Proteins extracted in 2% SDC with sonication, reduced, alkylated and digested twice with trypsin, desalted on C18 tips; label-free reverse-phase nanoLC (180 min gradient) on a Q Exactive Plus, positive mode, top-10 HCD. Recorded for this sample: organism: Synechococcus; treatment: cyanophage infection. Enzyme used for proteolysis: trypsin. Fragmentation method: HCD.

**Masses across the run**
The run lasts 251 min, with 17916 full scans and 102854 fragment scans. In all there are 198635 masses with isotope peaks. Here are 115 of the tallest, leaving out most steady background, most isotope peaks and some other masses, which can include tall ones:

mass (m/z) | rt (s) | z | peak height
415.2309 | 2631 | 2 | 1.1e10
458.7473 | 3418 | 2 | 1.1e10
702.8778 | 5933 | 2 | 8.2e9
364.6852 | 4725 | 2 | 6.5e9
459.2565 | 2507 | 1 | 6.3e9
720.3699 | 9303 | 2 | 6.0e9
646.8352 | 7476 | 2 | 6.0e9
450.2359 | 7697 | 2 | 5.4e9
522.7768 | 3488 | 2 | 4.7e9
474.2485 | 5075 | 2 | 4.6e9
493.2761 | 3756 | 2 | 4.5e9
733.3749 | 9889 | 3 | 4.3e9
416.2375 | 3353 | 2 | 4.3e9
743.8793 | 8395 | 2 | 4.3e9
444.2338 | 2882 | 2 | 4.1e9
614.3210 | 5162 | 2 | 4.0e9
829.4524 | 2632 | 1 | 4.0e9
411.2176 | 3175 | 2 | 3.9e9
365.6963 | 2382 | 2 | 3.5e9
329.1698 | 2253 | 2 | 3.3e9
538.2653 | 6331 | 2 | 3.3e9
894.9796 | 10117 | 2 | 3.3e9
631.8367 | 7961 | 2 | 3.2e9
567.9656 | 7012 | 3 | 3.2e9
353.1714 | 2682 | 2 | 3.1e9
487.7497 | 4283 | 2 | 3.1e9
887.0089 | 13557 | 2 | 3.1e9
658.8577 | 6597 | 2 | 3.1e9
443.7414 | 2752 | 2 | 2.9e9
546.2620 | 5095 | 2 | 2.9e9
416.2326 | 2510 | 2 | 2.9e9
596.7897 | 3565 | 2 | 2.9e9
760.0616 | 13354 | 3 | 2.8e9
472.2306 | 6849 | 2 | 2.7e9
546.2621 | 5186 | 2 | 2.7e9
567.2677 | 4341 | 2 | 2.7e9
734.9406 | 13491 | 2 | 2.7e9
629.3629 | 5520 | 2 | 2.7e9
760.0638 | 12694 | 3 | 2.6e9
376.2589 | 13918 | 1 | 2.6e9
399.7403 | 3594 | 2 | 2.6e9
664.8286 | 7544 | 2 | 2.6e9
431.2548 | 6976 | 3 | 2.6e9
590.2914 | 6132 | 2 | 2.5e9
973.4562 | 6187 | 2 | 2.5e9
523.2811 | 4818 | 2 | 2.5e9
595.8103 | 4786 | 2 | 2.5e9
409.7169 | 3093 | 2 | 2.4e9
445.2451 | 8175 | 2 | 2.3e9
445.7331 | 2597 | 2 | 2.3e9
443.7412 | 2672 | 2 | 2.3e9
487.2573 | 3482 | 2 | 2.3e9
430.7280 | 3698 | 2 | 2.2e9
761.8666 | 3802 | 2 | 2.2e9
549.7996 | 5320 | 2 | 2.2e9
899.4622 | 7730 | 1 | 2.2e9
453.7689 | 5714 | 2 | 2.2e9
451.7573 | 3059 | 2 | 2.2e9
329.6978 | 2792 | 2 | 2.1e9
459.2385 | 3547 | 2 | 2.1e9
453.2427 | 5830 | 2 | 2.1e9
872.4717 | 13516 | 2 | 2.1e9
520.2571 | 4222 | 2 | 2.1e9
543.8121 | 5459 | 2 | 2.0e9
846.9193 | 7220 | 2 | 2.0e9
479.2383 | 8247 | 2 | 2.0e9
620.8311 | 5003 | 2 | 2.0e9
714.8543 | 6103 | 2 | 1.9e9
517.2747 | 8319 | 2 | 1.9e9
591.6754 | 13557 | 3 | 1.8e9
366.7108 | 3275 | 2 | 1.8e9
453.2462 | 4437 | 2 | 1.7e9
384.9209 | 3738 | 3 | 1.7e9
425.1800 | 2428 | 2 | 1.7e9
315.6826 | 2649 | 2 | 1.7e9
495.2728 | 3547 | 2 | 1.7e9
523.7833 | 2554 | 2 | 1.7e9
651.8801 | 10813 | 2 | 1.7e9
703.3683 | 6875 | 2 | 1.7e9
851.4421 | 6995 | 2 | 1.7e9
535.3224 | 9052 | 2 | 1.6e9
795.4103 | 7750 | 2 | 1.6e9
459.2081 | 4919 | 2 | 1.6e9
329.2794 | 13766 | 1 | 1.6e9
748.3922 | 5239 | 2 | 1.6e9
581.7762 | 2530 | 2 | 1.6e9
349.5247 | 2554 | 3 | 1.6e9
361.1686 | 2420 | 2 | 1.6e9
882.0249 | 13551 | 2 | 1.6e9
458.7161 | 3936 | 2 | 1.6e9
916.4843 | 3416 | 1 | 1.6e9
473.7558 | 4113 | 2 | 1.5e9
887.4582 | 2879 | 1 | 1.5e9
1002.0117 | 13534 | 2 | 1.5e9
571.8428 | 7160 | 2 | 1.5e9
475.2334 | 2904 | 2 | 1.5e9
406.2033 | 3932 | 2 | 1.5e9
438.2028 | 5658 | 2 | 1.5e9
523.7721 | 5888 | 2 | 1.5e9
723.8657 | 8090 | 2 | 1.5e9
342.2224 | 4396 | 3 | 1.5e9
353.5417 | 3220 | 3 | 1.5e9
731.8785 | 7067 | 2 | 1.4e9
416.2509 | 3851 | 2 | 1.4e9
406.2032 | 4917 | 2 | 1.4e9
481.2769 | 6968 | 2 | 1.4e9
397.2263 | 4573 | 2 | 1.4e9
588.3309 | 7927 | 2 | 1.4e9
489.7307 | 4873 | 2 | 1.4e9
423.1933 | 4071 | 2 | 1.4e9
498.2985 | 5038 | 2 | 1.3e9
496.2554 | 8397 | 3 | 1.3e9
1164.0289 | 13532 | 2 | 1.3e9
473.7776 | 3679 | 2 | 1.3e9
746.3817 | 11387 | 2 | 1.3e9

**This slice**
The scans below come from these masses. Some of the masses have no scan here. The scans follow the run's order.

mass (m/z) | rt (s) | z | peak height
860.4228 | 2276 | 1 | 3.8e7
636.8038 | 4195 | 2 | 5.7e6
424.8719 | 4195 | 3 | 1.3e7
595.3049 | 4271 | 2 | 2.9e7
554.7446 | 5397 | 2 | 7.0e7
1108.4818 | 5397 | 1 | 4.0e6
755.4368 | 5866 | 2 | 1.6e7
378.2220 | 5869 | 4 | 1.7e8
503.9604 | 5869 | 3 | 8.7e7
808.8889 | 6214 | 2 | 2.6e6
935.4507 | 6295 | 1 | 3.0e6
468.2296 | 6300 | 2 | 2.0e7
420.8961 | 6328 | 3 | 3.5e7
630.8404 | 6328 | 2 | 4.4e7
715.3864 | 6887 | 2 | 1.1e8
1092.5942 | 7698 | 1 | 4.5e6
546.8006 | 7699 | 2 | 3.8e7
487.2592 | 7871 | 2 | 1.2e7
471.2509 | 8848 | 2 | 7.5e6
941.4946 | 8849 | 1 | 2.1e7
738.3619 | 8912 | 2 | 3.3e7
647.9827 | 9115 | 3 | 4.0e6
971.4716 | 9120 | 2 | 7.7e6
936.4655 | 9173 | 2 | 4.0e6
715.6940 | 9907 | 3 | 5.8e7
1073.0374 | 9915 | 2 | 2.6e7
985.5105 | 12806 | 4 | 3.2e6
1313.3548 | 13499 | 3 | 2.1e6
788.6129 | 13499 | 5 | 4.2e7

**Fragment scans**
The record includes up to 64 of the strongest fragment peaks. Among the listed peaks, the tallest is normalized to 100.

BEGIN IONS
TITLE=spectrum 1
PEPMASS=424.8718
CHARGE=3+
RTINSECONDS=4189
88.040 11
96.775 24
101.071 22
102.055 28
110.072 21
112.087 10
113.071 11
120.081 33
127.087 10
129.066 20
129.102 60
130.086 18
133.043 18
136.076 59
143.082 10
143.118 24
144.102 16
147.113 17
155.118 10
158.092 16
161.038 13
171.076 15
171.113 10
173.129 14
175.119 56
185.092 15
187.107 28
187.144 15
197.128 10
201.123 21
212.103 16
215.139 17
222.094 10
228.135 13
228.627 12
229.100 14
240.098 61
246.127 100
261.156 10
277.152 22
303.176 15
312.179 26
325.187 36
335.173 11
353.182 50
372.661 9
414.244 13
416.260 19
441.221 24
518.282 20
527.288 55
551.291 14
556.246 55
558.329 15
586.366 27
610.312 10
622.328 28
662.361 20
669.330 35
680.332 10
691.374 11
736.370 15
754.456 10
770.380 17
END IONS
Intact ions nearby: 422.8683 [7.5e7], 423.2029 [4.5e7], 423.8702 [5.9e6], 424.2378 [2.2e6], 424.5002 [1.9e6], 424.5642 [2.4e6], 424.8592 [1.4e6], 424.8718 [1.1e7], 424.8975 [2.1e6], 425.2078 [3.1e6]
Assigned peaks:
* 88.040 = D immonium
* 102.055 = E immonium
* 110.072 = H immonium
* 112.087 = R-NH3 immonium
* 133.043 = a1
* 158.092 = y1-NH3
* 175.119 = y1
* 246.127 = a2
* 312.179 = y2
* 335.173 = y5^2
* 441.221 = y3
* 556.246 = y4
* 669.330 = y5
* 770.380 = y6
Top candidate: C[Carbamidomethyl]IGATTLDEHR, probability 99%

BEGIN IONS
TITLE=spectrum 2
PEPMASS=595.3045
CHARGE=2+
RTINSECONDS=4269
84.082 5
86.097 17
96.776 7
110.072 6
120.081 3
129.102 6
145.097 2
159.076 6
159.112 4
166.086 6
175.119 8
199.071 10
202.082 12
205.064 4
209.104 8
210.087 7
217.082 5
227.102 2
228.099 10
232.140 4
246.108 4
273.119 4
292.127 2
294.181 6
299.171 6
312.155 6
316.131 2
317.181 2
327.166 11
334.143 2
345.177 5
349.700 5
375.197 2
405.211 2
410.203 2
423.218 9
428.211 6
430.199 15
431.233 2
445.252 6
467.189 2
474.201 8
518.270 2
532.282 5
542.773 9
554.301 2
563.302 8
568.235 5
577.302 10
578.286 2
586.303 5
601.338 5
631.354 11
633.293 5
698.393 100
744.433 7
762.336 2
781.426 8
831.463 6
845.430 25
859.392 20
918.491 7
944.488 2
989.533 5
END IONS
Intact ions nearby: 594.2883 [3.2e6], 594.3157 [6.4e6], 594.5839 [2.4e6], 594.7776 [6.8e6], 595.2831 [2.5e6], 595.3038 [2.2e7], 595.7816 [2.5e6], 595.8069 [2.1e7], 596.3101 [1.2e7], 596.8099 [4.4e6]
Assigned peaks:
* 159.076 = b2
* 175.119 = y1
* 228.099 = b3-H2O
* 232.140 = y2
* 246.108 = b3
* 316.131 = internal-SVM[Oxidation]-H2O
* 317.181 = a4
* 327.166 = b4-H2O
* 334.143 = internal-SVM[Oxidation]
* 345.177 = b4
* 349.700 = y7^2
* 423.218 = y8^2
* 428.211 = b5-CH4SO
* 445.252 = y4
* 474.201 = b5-H2O
* 563.302 = p-CH4SO^2
* 586.303 = p-H2O^2
* 601.338 = y6
* 698.393 = y7
* 781.426 = y8-CH4SO
* 845.430 = y8
* 859.392 = b9
* 944.488 = y9
Top candidate: GTSVM[Oxidation]PGVNVGR, probability 99%

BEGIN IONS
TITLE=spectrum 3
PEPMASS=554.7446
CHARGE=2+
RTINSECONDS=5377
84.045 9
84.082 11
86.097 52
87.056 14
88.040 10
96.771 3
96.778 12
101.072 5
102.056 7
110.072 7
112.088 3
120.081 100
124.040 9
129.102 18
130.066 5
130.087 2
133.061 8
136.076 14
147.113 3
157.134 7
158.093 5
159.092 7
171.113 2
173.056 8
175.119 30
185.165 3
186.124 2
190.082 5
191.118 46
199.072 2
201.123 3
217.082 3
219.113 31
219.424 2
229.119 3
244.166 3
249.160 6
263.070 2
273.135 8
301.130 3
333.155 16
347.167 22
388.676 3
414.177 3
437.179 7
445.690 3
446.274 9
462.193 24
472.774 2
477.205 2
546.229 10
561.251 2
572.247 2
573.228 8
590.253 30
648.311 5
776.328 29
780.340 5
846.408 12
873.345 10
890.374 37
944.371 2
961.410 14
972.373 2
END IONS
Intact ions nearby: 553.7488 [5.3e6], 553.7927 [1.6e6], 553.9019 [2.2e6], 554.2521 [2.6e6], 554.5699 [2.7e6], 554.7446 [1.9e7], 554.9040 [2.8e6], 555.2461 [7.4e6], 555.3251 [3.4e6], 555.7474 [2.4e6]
Assigned peaks:
* 84.045 = Q-NH3 immonium
* 87.056 = N immonium
* 88.040 = D immonium
* 101.072 = Q immonium
* 112.088 = R-NH3 immonium
* 120.081 = F immonium
* 158.093 = y1-NH3
* 159.092 = W immonium
* 173.056 = internal-DG
* 175.119 = y1
* 191.118 = a2
* 219.113 = b2
* 273.135 = internal-NW-CO
* 301.130 = internal-NW
* 333.155 = b3
* 347.167 = y3
* 437.179 = y7-NH3^2
* 445.690 = y7^2
* 462.193 = y4
* 546.229 = p-NH3^2
* 572.247 = y5-H2O
* 573.228 = y5-NH3
* 590.253 = y5
* 776.328 = y6
* 873.345 = y7-NH3
* 890.374 = y7
* 961.410 = y8
Top candidate: FANWQDGDR, probability 99%

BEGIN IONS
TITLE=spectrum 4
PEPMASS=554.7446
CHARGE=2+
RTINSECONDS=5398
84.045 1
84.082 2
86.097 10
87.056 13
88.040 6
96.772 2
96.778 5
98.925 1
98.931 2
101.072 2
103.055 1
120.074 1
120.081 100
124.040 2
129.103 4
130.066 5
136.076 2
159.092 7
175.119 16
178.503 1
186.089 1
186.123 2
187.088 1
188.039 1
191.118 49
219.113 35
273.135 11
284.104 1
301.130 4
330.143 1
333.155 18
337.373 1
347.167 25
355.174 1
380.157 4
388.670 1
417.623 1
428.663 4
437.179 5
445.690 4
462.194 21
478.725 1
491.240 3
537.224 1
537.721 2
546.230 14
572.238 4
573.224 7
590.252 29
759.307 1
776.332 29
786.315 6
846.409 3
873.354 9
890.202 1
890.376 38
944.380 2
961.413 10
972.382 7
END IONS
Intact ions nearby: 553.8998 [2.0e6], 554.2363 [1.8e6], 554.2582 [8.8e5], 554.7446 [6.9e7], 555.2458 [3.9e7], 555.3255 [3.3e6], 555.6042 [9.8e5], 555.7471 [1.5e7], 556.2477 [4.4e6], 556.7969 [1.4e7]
The same precursor as scan 3 and at about the same time. Shared peaks include that scan's y1, y3, y4, y5, y6, y7, y7^2 and y8.
Assigned peaks:
* 84.045 = Q-NH3 immonium
* 87.056 = N immonium
* 88.040 = D immonium
* 101.072 = Q immonium
* 120.081 = F immonium
* 159.092 = W immonium
* 175.119 = y1
* 186.089 = internal-AN
* 191.118 = a2
* 219.113 = b2
* 273.135 = internal-NW-CO
* 301.130 = internal-NW
* 330.143 = y3-NH3
* 333.155 = b3
* 347.167 = y3
* 380.157 = y6-NH3^2
* 388.670 = y6^2
* 437.179 = y7-NH3^2
* 445.690 = y7^2
* 462.194 = y4
* 546.230 = p-NH3^2
* 572.238 = y5-H2O
* 573.224 = y5-NH3
* 590.252 = y5
* 759.307 = y6-NH3
* 776.332 = y6
* 873.354 = y7-NH3
* 890.376 = y7
* 944.380 = y8-NH3
* 961.413 = y8
Top candidate: FANWQDGDR, probability 99%

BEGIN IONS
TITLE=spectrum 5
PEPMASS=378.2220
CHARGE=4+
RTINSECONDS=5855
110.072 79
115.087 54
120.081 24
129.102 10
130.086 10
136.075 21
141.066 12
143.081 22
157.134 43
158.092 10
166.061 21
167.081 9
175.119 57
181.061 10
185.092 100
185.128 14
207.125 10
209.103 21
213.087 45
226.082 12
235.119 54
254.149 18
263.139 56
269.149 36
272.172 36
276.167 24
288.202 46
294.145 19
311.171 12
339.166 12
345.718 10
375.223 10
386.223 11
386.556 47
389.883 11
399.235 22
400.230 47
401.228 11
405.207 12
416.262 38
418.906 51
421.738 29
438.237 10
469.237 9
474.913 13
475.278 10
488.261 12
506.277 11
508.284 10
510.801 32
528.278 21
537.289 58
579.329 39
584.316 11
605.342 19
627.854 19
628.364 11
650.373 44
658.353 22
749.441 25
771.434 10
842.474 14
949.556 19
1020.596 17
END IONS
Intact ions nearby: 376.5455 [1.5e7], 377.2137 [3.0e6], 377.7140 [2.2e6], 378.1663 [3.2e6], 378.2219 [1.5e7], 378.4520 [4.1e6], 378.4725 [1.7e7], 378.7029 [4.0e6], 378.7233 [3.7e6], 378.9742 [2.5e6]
Assigned peaks:
* 110.072 = H immonium
* 115.087 = a2
* 143.081 = b2
* 157.134 = internal-AL-CO
* 158.092 = y1-NH3
* 175.119 = y1
* 185.128 = internal-AL
* 207.125 = internal-PH-CO
* 209.103 = internal-HA
* 235.119 = internal-PH
* 269.149 = y4^2
* 272.172 = y2
* 375.223 = y6^2
* 386.556 = y10^3
* 400.230 = y3
* 418.906 = y11^3
* 475.278 = y8^2
* 510.801 = y9^2
* 537.289 = y4
* 579.329 = y10^2
* 605.342 = internal-PHASIV
* 627.854 = y11^2
* 650.373 = y5
* 749.441 = y6
* 949.556 = y8
* 1020.596 = y9
Top candidate: AALPHASIVLHQPR, probability 99%

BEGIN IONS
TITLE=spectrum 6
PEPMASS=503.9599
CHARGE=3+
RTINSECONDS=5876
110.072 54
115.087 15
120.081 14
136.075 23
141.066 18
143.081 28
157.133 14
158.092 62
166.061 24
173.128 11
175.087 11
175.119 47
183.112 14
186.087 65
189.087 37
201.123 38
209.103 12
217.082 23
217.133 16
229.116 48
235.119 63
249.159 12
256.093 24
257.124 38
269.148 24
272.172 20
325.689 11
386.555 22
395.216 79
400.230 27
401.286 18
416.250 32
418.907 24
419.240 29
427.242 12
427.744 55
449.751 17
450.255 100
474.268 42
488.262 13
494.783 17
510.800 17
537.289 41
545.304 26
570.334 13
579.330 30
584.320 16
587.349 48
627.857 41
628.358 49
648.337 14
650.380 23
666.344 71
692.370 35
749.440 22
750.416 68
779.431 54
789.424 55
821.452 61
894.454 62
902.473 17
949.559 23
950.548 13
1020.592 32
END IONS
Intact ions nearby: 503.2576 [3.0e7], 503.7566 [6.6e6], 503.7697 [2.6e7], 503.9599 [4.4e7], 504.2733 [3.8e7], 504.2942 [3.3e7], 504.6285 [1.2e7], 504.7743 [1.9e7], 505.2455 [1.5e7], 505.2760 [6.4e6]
Same neutral mass as scan 5, in a different charge state and at about the same time. Shared peaks include that scan's y4^2, y6, y8, y9, y9^2, y10^2, y11^2 and y11^3.
Assigned peaks:
* 110.072 = H immonium
* 115.087 = a2
* 143.081 = b2
* 158.092 = y1-NH3
* 175.119 = y1
* 269.148 = y4^2
* 272.172 = y2
* 325.689 = y5^2
* 400.230 = y3
* 418.907 = y11^3
* 419.240 = internal-ALPH
* 510.800 = y9^2
* 537.289 = y4
* 579.330 = y10^2
* 627.857 = y11^2
* 628.358 = y11^2 isotope
* 749.440 = y6
* 949.559 = y8
* 1020.592 = y9
Top candidate: AALPHASIVLHQPR, probability 99%

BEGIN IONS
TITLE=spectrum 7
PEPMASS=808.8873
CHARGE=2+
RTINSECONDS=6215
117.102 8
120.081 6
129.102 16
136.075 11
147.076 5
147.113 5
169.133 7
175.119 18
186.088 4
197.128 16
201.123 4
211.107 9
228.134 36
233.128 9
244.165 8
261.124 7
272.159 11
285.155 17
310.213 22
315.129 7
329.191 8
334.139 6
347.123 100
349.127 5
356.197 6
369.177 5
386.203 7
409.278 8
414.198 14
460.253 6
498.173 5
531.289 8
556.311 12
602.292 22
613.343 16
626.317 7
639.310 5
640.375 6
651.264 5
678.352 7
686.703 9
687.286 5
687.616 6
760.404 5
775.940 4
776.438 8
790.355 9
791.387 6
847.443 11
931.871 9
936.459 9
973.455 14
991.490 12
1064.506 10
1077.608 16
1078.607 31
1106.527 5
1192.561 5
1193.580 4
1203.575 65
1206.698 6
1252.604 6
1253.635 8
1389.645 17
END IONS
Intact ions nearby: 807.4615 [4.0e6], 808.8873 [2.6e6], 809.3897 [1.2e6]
Assigned peaks:
* 120.081 = F immonium
* 175.119 = y1
* 211.107 = b2-NH3
* 228.134 = b2
* 285.155 = b3
* 315.129 = internal-QGE
* 386.203 = a4
* 414.198 = b4
* 602.292 = y12^2
* 613.343 = y6
* 760.404 = y7
* 847.443 = y8
* 991.490 = y10
* 1106.527 = y11
* 1203.575 = y12
* 1389.645 = y14
Top candidate: VQGEPDGSSFPNGGIR, probability 99%

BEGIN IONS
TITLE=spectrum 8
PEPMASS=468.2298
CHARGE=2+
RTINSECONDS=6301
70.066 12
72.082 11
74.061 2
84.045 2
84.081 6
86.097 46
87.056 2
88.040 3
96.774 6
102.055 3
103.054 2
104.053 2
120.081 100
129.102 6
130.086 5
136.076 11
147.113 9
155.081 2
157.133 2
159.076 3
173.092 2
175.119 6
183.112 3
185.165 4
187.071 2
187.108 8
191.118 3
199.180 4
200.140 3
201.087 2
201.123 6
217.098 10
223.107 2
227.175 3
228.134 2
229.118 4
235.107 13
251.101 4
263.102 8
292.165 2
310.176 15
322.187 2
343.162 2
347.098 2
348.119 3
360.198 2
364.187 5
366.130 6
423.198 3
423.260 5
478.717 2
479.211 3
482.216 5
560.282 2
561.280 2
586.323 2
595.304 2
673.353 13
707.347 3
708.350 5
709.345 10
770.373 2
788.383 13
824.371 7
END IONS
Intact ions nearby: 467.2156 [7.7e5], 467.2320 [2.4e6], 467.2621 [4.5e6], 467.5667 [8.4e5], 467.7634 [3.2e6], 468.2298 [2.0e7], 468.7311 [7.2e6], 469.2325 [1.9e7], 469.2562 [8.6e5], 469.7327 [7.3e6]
Assigned peaks:
* 84.081 = K-NH3 immonium
* 86.097 = L/I immonium
* 88.040 = D immonium
* 120.081 = F immonium
* 129.102 = y1-H2O
* 130.086 = y1-NH3
* 136.076 = Y immonium
* 147.113 = y1
* 223.107 = internal-SY-CO
* 235.107 = a2
* 251.101 = internal-SY
* 263.102 = b2
* 292.165 = y2-H2O
* 310.176 = y2
* 348.119 = internal-DSY-H2O
* 364.187 = internal-SYL
* 366.130 = internal-DSY
* 423.260 = y3
* 479.211 = internal-DSYL
* 586.323 = y4
* 673.353 = y5
* 770.373 = y6-H2O
* 788.383 = y6
Top candidate: FDSYLYK, probability 99%

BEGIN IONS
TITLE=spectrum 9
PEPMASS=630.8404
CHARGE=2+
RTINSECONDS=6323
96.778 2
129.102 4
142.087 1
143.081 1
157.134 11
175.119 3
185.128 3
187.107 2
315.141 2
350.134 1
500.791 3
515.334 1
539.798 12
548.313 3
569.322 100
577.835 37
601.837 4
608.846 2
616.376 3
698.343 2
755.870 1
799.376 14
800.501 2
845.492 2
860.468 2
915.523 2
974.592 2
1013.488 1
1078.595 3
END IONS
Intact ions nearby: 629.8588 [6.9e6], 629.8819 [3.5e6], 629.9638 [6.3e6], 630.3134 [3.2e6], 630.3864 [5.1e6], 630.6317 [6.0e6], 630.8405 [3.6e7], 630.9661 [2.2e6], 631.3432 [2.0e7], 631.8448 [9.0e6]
Assigned peaks:
* 175.119 = y1
* 515.334 = y5
* 616.376 = y6
* 800.501 = y8
* 915.523 = y9
Top candidate: [Acetyl]-M[Oxidation]RDAITGLIGR, probability 90%

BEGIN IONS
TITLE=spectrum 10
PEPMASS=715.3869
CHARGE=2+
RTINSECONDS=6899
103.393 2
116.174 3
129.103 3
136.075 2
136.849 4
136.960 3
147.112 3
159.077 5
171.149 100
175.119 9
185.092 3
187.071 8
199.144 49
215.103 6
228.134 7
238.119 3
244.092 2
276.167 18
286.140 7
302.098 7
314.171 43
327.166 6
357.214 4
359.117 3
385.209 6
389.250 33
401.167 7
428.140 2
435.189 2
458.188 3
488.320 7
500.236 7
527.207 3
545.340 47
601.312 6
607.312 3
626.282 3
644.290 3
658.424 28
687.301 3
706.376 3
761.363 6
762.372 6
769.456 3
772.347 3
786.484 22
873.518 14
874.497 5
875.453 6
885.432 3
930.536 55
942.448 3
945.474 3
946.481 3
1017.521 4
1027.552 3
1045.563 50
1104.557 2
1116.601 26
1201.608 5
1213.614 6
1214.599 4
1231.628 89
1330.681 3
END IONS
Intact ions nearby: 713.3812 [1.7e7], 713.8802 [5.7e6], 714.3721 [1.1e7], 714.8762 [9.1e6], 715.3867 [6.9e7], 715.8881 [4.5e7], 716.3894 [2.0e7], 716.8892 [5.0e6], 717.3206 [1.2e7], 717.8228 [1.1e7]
Assigned peaks:
* 159.077 = internal-DA-CO
* 171.149 = a2
* 175.119 = y1
* 187.071 = internal-DA
* 199.144 = b2
* 215.103 = internal-VD
* 244.092 = internal-ADG
* 276.167 = y2
* 286.140 = internal-VDA
* 302.098 = internal-DAD
* 314.171 = b3
* 357.214 = a4
* 359.117 = internal-DADG
* 385.209 = b4
* 389.250 = y3
* 401.167 = internal-VDAD
* 488.320 = y4
* 500.236 = b5
* 545.340 = y5
* 607.312 = y12-H2O^2
* 626.282 = b7-H2O
* 644.290 = b7
* 658.424 = y6
* 706.376 = p-H2O^2
* 769.456 = y7-NH3
* 772.347 = b8
* 786.484 = y7
* 873.518 = y8
* 885.432 = b9
* 930.536 = y9
* 942.448 = b10
* 1027.552 = y10-H2O
* 1045.563 = y10
* 1116.601 = y11
* 1213.614 = y12-H2O
* 1214.599 = y12-NH3
* 1231.628 = y12
Top candidate: VVDADGSQLGVITR, probability 99%

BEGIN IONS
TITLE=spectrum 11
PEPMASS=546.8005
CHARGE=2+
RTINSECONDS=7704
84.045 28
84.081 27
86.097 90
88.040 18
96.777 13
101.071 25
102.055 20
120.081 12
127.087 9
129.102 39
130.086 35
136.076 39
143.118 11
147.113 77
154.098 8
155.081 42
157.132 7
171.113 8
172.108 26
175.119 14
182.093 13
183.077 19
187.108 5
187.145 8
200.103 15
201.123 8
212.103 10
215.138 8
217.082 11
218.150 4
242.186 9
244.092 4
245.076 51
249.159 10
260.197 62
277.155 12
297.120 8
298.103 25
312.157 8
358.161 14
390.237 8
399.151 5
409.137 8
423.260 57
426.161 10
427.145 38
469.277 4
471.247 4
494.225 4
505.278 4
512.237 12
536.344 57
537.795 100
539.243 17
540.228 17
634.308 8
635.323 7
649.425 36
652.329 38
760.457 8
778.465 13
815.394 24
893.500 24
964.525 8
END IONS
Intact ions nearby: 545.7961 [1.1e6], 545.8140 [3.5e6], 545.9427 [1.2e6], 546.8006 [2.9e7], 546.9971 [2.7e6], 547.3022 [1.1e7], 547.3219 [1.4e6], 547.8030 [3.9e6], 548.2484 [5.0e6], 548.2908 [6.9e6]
Assigned peaks:
* 84.045 = E-H2O immonium
* 84.081 = K-NH3 immonium
* 86.097 = L/I immonium
* 88.040 = D immonium
* 101.071 = a1
* 102.055 = E immonium
* 129.102 = y1-H2O
* 130.086 = y1-NH3
* 136.076 = Y immonium
* 147.113 = y1
* 172.108 = a2
* 182.093 = b2-H2O
* 183.077 = b2-NH3
* 200.103 = b2
* 217.082 = internal-DE-CO
* 242.186 = y2-H2O
* 245.076 = internal-DE
* 249.159 = internal-LY-CO
* 260.197 = y2
* 277.155 = internal-LY
* 297.120 = b3-H2O
* 298.103 = b3-NH3
* 358.161 = internal-DEI
* 390.237 = internal-ILY
* 423.260 = y3
* 426.161 = b4-H2O
* 427.145 = b4-NH3
* 471.247 = internal-DEIL
* 536.344 = y4
* 537.795 = p-H2O^2
* 539.243 = b5-H2O
* 540.228 = b5-NH3
* 649.425 = y5
* 652.329 = b6-H2O
* 760.457 = y6-H2O
* 778.465 = y6
* 815.394 = b7-H2O
* 893.500 = y7
Top candidate: QADEILYLK, probability 99%

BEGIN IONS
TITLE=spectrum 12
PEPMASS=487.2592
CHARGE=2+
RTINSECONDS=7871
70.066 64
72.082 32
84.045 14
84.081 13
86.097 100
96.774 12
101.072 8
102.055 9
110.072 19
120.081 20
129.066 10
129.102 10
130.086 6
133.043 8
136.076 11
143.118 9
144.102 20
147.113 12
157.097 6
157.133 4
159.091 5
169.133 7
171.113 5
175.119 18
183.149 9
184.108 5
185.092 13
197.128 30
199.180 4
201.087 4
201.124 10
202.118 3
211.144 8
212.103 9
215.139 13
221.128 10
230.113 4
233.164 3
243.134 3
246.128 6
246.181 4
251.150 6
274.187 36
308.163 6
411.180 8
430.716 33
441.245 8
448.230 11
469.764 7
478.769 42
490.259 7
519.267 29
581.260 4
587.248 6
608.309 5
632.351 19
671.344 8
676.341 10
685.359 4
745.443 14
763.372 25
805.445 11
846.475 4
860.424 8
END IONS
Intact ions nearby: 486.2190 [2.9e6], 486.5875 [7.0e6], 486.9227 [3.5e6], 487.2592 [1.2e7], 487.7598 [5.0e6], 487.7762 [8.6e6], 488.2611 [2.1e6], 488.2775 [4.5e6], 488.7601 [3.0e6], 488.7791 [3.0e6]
Assigned peaks:
* 70.066 = P immonium
* 72.082 = V immonium
* 86.097 = L/I immonium
* 157.097 = internal-PS-CO
* 159.091 = W immonium
* 175.119 = y1
* 183.149 = a2
* 185.092 = internal-PS
* 211.144 = b2
* 274.187 = y2
* 430.716 = y7^2
* 490.259 = y4
* 587.248 = internal-PSWTD
* 676.341 = y5
* 763.372 = y6
* 860.424 = y7
Top candidate: LPSWTDVR, probability 99%

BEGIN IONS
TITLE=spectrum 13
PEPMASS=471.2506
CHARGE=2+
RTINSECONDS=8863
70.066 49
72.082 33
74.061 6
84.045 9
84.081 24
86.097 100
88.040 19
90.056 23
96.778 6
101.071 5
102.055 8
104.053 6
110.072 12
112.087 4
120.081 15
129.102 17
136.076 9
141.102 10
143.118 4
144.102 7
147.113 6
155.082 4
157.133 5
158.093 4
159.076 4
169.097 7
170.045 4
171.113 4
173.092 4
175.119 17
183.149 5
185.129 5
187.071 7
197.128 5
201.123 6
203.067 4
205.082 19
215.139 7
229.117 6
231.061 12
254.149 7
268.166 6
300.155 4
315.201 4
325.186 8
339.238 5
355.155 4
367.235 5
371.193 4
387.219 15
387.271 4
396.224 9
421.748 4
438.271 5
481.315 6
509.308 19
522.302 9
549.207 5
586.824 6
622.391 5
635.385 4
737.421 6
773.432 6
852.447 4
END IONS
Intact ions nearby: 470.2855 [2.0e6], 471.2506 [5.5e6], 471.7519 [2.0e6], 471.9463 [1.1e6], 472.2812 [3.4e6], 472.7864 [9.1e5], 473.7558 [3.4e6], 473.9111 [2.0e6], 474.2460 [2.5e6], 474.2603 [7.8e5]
Assigned peaks:
* 70.066 = P immonium
* 72.082 = V immonium
* 86.097 = L/I immonium
* 88.040 = D immonium
* 90.056 = y1
* 143.118 = internal-VA-CO
* 155.082 = internal-PG
* 157.133 = internal-AL-CO
* 171.113 = internal-VA
* 183.149 = a2
* 185.129 = internal-AL
* 187.071 = y2-H2O
* 201.123 = internal-LD-CO
* 203.067 = internal-DD-CO
* 205.082 = y2
* 229.117 = internal-LD
* 231.061 = internal-DD
* 254.149 = internal-PGV
* 268.166 = b3
* 300.155 = internal-ALD
* 325.186 = internal-PGVA
* 339.238 = a4
* 367.235 = b4
* 371.193 = internal-AALD
* 396.224 = internal-PGVAA
* 438.271 = b5
* 481.315 = a6
* 509.308 = b6
* 622.391 = b7
* 737.421 = b8
* 852.447 = b9
Top candidate: LPGVAALDDA, probability 99%

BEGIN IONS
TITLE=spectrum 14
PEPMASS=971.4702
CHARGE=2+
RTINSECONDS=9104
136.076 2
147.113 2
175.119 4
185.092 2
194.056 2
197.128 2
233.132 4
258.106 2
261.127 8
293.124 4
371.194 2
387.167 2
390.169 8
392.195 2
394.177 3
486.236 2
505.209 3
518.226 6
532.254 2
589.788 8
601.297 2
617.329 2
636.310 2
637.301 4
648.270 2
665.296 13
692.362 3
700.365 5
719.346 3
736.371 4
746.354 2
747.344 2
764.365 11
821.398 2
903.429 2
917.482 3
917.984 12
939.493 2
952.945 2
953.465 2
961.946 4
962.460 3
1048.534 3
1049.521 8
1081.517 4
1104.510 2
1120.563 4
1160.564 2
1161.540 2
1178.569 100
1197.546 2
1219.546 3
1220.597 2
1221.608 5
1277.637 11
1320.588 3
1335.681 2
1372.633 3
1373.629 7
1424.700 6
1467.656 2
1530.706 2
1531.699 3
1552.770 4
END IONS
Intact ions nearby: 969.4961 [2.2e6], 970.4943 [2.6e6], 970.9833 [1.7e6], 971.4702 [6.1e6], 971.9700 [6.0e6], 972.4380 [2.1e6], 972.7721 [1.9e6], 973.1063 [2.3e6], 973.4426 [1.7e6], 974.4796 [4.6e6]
Assigned peaks:
* 136.076 = Y immonium
* 175.119 = y1
* 197.128 = b2-CH4SO
* 233.132 = a2
* 258.106 = internal-EQ
* 261.127 = b2
* 371.194 = internal-LEQ
* 390.169 = b3
* 518.226 = b4
* 532.254 = y9-H2O^2
* 589.788 = y10^2
* 601.297 = b5-CH4SO
* 637.301 = a5
* 648.270 = b5-NH3
* 665.296 = b5
* 692.362 = y6
* 700.365 = b6-CH4SO
* 736.371 = a6
* 746.354 = b6-H2O
* 747.344 = b6-NH3
* 764.365 = b6
* 821.398 = y7
* 962.460 = p-H2O^2
* 1081.517 = y9
* 1104.510 = b9-NH3
* 1160.564 = y10-H2O
* 1161.540 = y10-NH3
* 1178.569 = y10
* 1277.637 = y11
* 1320.588 = b11-NH3
* 1424.700 = y12
* 1552.770 = y13
Top candidate: M[Oxidation]LEQFVPPYESTVTER, probability 99%

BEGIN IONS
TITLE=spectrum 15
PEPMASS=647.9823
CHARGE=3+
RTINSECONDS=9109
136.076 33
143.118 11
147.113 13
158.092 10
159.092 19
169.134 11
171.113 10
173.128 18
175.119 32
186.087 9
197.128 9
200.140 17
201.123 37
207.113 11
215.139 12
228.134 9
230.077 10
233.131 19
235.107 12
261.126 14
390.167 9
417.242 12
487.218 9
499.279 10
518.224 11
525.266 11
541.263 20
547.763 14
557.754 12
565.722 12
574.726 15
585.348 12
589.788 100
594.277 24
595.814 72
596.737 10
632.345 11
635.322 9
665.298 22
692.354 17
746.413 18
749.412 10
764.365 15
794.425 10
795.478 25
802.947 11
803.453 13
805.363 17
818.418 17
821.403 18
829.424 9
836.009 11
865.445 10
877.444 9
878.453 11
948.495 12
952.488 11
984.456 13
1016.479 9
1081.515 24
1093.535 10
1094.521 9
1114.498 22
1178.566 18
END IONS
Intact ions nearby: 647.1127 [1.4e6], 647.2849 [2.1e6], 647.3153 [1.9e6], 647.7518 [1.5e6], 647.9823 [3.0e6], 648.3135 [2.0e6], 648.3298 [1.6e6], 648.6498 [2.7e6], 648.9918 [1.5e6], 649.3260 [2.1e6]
The same neutral mass as scan 14, at another charge and at about the same time. The peaks in common include scan 14's b5, b6, y1, y6, y7, y9, y10 and y10^2.
Assigned peaks:
* 136.076 = Y immonium
* 158.092 = y1-NH3
* 175.119 = y1
* 197.128 = b2-CH4SO
* 233.131 = a2
* 261.126 = b2
* 390.167 = b3
* 487.218 = internal-PPYE
* 518.224 = b4
* 541.263 = y9^2
* 589.788 = y10^2
* 665.298 = b5
* 692.354 = y6
* 764.365 = b6
* 821.403 = y7
* 984.456 = y8
* 1081.515 = y9
* 1178.566 = y10
Top candidate: M[Oxidation]LEQFVPPYESTVTER, probability 99%

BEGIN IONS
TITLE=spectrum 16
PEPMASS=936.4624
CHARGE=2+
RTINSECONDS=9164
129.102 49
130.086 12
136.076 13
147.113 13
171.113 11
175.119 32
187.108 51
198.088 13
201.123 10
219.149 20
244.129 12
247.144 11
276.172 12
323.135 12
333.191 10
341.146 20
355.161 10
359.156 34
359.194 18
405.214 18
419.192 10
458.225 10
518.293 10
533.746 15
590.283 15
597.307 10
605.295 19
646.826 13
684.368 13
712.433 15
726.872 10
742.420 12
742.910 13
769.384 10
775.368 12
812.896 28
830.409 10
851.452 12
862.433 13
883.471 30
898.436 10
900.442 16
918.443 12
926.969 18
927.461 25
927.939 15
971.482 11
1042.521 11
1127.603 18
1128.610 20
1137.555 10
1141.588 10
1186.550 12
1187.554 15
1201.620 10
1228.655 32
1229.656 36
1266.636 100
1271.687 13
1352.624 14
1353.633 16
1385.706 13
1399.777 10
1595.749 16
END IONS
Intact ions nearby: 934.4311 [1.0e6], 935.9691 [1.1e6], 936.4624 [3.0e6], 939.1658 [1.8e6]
Assigned peaks:
* 129.102 = y1-H2O
* 130.086 = y1-NH3
* 136.076 = Y immonium
* 147.113 = y1
* 244.129 = y2-H2O
* 276.172 = b2
* 359.194 = y3
* 405.214 = b3
* 518.293 = b4
* 590.283 = b10-NH3^2
* 646.826 = b11-NH3^2
* 1352.624 = y12
* 1353.633 = y12 isotope
Top candidate: FKEISEAYEVLSDPDK via the M+2 peak, probability 65%

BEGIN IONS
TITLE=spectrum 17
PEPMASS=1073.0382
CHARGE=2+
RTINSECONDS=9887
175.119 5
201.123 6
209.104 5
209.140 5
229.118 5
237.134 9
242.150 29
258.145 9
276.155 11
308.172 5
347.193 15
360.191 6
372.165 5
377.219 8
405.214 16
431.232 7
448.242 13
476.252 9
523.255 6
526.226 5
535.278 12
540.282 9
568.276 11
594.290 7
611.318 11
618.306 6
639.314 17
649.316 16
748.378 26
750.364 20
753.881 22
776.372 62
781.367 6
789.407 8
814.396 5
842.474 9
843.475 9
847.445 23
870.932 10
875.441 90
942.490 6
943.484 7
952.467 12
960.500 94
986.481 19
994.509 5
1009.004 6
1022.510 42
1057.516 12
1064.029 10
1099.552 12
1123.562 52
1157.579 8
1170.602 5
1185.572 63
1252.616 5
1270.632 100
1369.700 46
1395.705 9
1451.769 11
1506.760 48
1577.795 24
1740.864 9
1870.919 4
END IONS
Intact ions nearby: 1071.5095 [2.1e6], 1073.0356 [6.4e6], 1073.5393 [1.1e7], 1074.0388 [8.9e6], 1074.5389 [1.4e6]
Assigned peaks: none made
Top candidate: unknown

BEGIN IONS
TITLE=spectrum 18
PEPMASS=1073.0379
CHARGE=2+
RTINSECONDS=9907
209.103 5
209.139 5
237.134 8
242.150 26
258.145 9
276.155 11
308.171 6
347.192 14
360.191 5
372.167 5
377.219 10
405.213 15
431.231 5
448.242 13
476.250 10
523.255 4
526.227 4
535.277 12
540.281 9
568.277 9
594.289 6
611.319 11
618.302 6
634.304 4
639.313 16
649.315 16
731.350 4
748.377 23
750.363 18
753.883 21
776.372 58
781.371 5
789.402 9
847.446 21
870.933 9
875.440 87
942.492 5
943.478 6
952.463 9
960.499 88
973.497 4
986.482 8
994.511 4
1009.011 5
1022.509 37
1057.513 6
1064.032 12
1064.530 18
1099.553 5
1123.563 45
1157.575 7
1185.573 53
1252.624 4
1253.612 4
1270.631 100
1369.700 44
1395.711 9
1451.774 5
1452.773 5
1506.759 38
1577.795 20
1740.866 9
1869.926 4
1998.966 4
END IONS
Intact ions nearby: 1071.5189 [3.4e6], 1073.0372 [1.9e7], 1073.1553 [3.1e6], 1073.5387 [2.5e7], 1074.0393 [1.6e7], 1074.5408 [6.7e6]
Assigned peaks: none made
Top candidate: unknown

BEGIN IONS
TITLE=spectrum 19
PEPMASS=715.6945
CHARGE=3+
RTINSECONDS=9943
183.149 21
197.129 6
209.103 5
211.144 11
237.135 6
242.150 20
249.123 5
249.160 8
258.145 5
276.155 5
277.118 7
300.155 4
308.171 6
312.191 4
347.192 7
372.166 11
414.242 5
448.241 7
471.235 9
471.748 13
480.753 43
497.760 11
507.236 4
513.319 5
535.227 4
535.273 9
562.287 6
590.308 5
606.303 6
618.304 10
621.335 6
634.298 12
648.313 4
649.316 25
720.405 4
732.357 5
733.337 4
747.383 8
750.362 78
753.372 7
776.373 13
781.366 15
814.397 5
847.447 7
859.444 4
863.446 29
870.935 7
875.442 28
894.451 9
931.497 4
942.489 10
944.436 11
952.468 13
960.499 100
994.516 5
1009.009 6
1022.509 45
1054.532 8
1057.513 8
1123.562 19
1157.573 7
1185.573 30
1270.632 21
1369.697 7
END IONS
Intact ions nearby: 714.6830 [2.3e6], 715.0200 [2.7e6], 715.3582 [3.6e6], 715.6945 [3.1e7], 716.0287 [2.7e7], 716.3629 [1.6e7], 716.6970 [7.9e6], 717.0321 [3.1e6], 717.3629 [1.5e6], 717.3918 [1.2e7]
Assigned peaks: none made
Top candidate: unassigned

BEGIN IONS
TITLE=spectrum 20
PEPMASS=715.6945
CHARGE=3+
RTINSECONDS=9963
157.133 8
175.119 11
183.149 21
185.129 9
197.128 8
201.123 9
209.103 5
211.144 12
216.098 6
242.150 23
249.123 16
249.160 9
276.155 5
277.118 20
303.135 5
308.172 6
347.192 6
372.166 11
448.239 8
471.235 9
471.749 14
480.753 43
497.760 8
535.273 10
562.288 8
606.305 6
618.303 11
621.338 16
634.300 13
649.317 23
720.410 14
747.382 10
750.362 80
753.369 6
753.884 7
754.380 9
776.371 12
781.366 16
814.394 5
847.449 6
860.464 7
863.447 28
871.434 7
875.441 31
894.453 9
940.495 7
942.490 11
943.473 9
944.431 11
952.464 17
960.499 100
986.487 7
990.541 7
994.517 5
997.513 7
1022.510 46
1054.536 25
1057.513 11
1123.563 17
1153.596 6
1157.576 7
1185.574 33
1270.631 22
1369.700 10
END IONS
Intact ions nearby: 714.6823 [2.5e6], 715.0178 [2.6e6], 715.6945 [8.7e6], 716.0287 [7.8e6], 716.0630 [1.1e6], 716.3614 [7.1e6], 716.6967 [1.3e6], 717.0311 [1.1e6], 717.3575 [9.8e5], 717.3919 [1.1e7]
Assigned peaks: none made
Top candidate: not identified

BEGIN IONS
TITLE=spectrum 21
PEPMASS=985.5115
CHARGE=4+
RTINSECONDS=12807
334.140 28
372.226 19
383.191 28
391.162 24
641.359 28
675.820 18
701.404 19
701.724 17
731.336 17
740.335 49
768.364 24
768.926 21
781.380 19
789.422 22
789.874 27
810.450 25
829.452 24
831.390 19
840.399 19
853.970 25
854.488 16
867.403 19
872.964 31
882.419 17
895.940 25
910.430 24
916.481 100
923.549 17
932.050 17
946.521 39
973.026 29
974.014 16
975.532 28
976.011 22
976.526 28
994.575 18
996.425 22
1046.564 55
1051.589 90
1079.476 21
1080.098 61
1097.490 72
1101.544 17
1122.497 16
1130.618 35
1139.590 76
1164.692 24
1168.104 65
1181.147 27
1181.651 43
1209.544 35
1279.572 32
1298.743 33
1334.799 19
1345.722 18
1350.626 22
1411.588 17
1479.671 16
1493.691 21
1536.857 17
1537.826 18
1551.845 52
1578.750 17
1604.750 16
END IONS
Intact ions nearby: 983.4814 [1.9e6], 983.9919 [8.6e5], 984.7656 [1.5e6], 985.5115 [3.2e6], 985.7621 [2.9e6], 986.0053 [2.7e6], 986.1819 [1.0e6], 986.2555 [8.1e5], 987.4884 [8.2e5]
Assigned peaks:
* 383.191 = internal-PGVE
* 675.820 = b13^2
* 701.404 = y22^3
* 731.336 = b14-H2O^2
* 740.335 = b14^2
* 768.926 = y16^2
* 789.874 = b15^2
* 810.450 = y8
* 831.390 = b16-H2O^2
* 840.399 = b16^2
* 853.970 = y18^2
* 867.403 = b8
* 910.430 = b18-H2O^2
* 946.521 = y20^2
* 994.575 = y10
* 996.425 = b9
* 1051.589 = y22^2
* 1079.476 = b10-H2O
* 1080.098 = y23^2
* 1097.490 = b10
* 1130.618 = y24^2
* 1164.692 = y12
* 1181.147 = y25^2
* 1181.651 = y25^2 isotope
* 1334.799 = y14
* 1350.626 = b13
* 1479.671 = b14
* 1536.857 = y16
* 1578.750 = b15
Top candidate: TPGHPETFETPGVEVTTGPLGQGISN[Deamidated]AVGLAIAEAHLAAK, probability 85%

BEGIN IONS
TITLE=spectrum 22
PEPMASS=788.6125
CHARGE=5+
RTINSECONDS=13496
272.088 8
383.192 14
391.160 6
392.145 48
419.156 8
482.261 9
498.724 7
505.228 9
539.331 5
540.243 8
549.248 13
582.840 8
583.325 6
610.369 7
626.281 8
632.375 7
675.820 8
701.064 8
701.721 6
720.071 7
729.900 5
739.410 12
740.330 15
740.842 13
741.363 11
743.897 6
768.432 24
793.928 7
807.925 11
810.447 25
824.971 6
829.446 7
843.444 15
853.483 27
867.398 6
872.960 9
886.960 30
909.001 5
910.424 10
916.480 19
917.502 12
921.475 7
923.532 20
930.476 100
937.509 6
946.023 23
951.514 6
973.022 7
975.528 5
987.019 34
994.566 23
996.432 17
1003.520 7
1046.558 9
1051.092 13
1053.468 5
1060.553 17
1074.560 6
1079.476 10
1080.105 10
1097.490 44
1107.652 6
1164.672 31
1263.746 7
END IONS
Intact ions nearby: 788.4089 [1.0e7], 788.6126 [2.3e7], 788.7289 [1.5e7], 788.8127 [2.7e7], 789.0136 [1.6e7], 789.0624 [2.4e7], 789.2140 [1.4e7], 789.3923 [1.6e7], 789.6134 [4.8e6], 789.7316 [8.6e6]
Assigned peaks:
* 383.192 = internal-PGVE
* 482.261 = internal-PGVEV
* 498.724 = b9^2
* 539.331 = y5
* 540.243 = b10-H2O^2
* 549.248 = b10^2
* 582.840 = y12^2
* 610.369 = y6
* 626.281 = b12^2
* 632.375 = y13^2
* 675.820 = b13^2
* 701.064 = y22^3
* 720.071 = y23^3
* 739.410 = y7
* 768.432 = y16^2
* 810.447 = y8
* 824.971 = y17^2
* 853.483 = y18^2
* 867.398 = b8
* 909.001 = y19-NH3^2
* 910.424 = b18-H2O^2
* 923.532 = y9
* 937.509 = y20-NH3^2
* 946.023 = y20^2
* 994.566 = y10
* 1051.092 = y22^2
* 1079.476 = b10-H2O
* 1097.490 = b10
* 1107.652 = y11
* 1164.672 = y12
* 1263.746 = y13
Top candidate: TPGHPETFETPGVEVTTGPLGQGISNAVGLAIAEAHLAAK via the M+1 peak, probability 99%

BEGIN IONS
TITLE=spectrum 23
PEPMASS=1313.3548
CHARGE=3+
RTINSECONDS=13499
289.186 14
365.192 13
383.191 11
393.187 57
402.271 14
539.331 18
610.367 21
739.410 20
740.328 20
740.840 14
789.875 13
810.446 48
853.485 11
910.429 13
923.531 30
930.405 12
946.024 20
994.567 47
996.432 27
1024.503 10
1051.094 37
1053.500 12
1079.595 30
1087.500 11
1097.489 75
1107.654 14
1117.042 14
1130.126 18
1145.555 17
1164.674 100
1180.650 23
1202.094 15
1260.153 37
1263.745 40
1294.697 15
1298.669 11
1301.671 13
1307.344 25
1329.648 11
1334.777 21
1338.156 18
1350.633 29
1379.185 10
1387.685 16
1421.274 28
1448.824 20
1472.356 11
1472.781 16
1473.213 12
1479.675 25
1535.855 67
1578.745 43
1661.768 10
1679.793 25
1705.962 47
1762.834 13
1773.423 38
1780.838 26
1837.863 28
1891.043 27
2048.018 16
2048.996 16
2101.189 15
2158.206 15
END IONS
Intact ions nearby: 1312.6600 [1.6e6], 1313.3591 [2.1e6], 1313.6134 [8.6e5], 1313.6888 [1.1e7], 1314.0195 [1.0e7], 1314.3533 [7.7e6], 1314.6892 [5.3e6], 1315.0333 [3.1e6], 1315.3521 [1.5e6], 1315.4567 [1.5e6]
Against scan 21, this peptide measures about 0.97 Da lighter. Shared peaks include scan 21's b13, b14, b15, b15^2, y8, y10, y12 and y14. Shifted by that mass, divided by the ion's charge: scan 21's y16 to 1535.855, y18^2 to 853.485, y20^2 to 946.024, y22^2 to 1051.094, y23^2 to 1079.595.
Assigned peaks:
* 289.186 = y3
* 365.192 = a4
* 383.191 = internal-PGVE
* 393.187 = b4
* 402.271 = y4
* 539.331 = y5
* 610.367 = y6
* 739.410 = y7
* 789.875 = b15^2
* 810.446 = y8
* 853.485 = y18^2
* 910.429 = b18-H2O^2
* 923.531 = y9
* 946.024 = y20^2
* 994.567 = y10
* 1024.503 = b20^2
* 1051.094 = y22^2
* 1079.595 = y23^2
* 1097.489 = b10
* 1107.654 = y11
* 1117.042 = b22^2
* 1130.126 = y24^2
* 1145.555 = b23^2
* 1164.674 = y12
* 1180.650 = y25^2
* 1202.094 = b24^2
* 1263.745 = y13
* 1294.697 = y27^2
* 1307.344 = p-H2O^3
* 1329.648 = b27-NH3^2
* 1334.777 = y14
* 1338.156 = b27^2
* 1350.633 = b13
* 1379.185 = b28-NH3^2
* 1387.685 = b28^2
* 1421.274 = y30^2
* 1448.824 = y15
* 1479.675 = b14
* 1535.855 = y16
* 1578.745 = b15
* 1661.768 = b16-H2O
* 1679.793 = b16
* 1705.962 = y18
* 1762.834 = b17-H2O
* 1773.423 = y36^2
* 1780.838 = b17
* 1837.863 = b18
* 1891.043 = y20
* 2101.189 = y22
* 2158.206 = y23
Top candidate: TPGHPETFETPGVEVTTGPLGQGISNAVGLAIAEAHLAAK, probability 99%

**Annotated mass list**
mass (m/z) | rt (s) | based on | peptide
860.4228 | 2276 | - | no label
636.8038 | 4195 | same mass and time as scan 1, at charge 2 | C[Carbamidomethyl]IGATTLDEHR
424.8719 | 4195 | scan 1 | C[Carbamidomethyl]IGATTLDEHR
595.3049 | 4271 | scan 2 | GTSVM[Oxidation]PGVNVGR
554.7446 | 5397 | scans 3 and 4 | FANWQDGDR
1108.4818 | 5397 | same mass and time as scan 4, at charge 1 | FANWQDGDR
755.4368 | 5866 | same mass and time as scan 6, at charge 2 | AALPHASIVLHQPR
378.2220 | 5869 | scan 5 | AALPHASIVLHQPR
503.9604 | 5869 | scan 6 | AALPHASIVLHQPR
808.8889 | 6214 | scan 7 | VQGEPDGSSFPNGGIR
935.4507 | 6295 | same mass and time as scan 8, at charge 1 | FDSYLYK
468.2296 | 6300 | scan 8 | FDSYLYK
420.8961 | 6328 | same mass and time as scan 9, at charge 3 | [Acetyl]-M[Oxidation]RDAITGLIGR
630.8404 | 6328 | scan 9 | [Acetyl]-M[Oxidation]RDAITGLIGR
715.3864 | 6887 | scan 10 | VVDADGSQLGVITR
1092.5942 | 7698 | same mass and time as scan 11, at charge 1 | QADEILYLK
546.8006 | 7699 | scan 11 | QADEILYLK
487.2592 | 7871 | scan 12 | LPSWTDVR
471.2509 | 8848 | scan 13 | LPGVAALDDA
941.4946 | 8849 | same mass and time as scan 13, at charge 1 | LPGVAALDDA
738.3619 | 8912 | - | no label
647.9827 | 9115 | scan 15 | M[Oxidation]LEQFVPPYESTVTER
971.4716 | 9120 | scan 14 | M[Oxidation]LEQFVPPYESTVTER
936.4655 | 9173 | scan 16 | FKEISEAYEVLSDPDK via the M+2 peak (uncertain)
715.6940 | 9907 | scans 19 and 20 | no label
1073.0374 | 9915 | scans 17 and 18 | no label
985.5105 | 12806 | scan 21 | TPGHPETFETPGVEVTTGPLGQGISN[Deamidated]AVGLAIAEAHLAAK
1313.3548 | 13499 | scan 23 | TPGHPETFETPGVEVTTGPLGQGISNAVGLAIAEAHLAAK
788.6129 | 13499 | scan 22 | TPGHPETFETPGVEVTTGPLGQGISNAVGLAIAEAHLAAK via the M+1 peak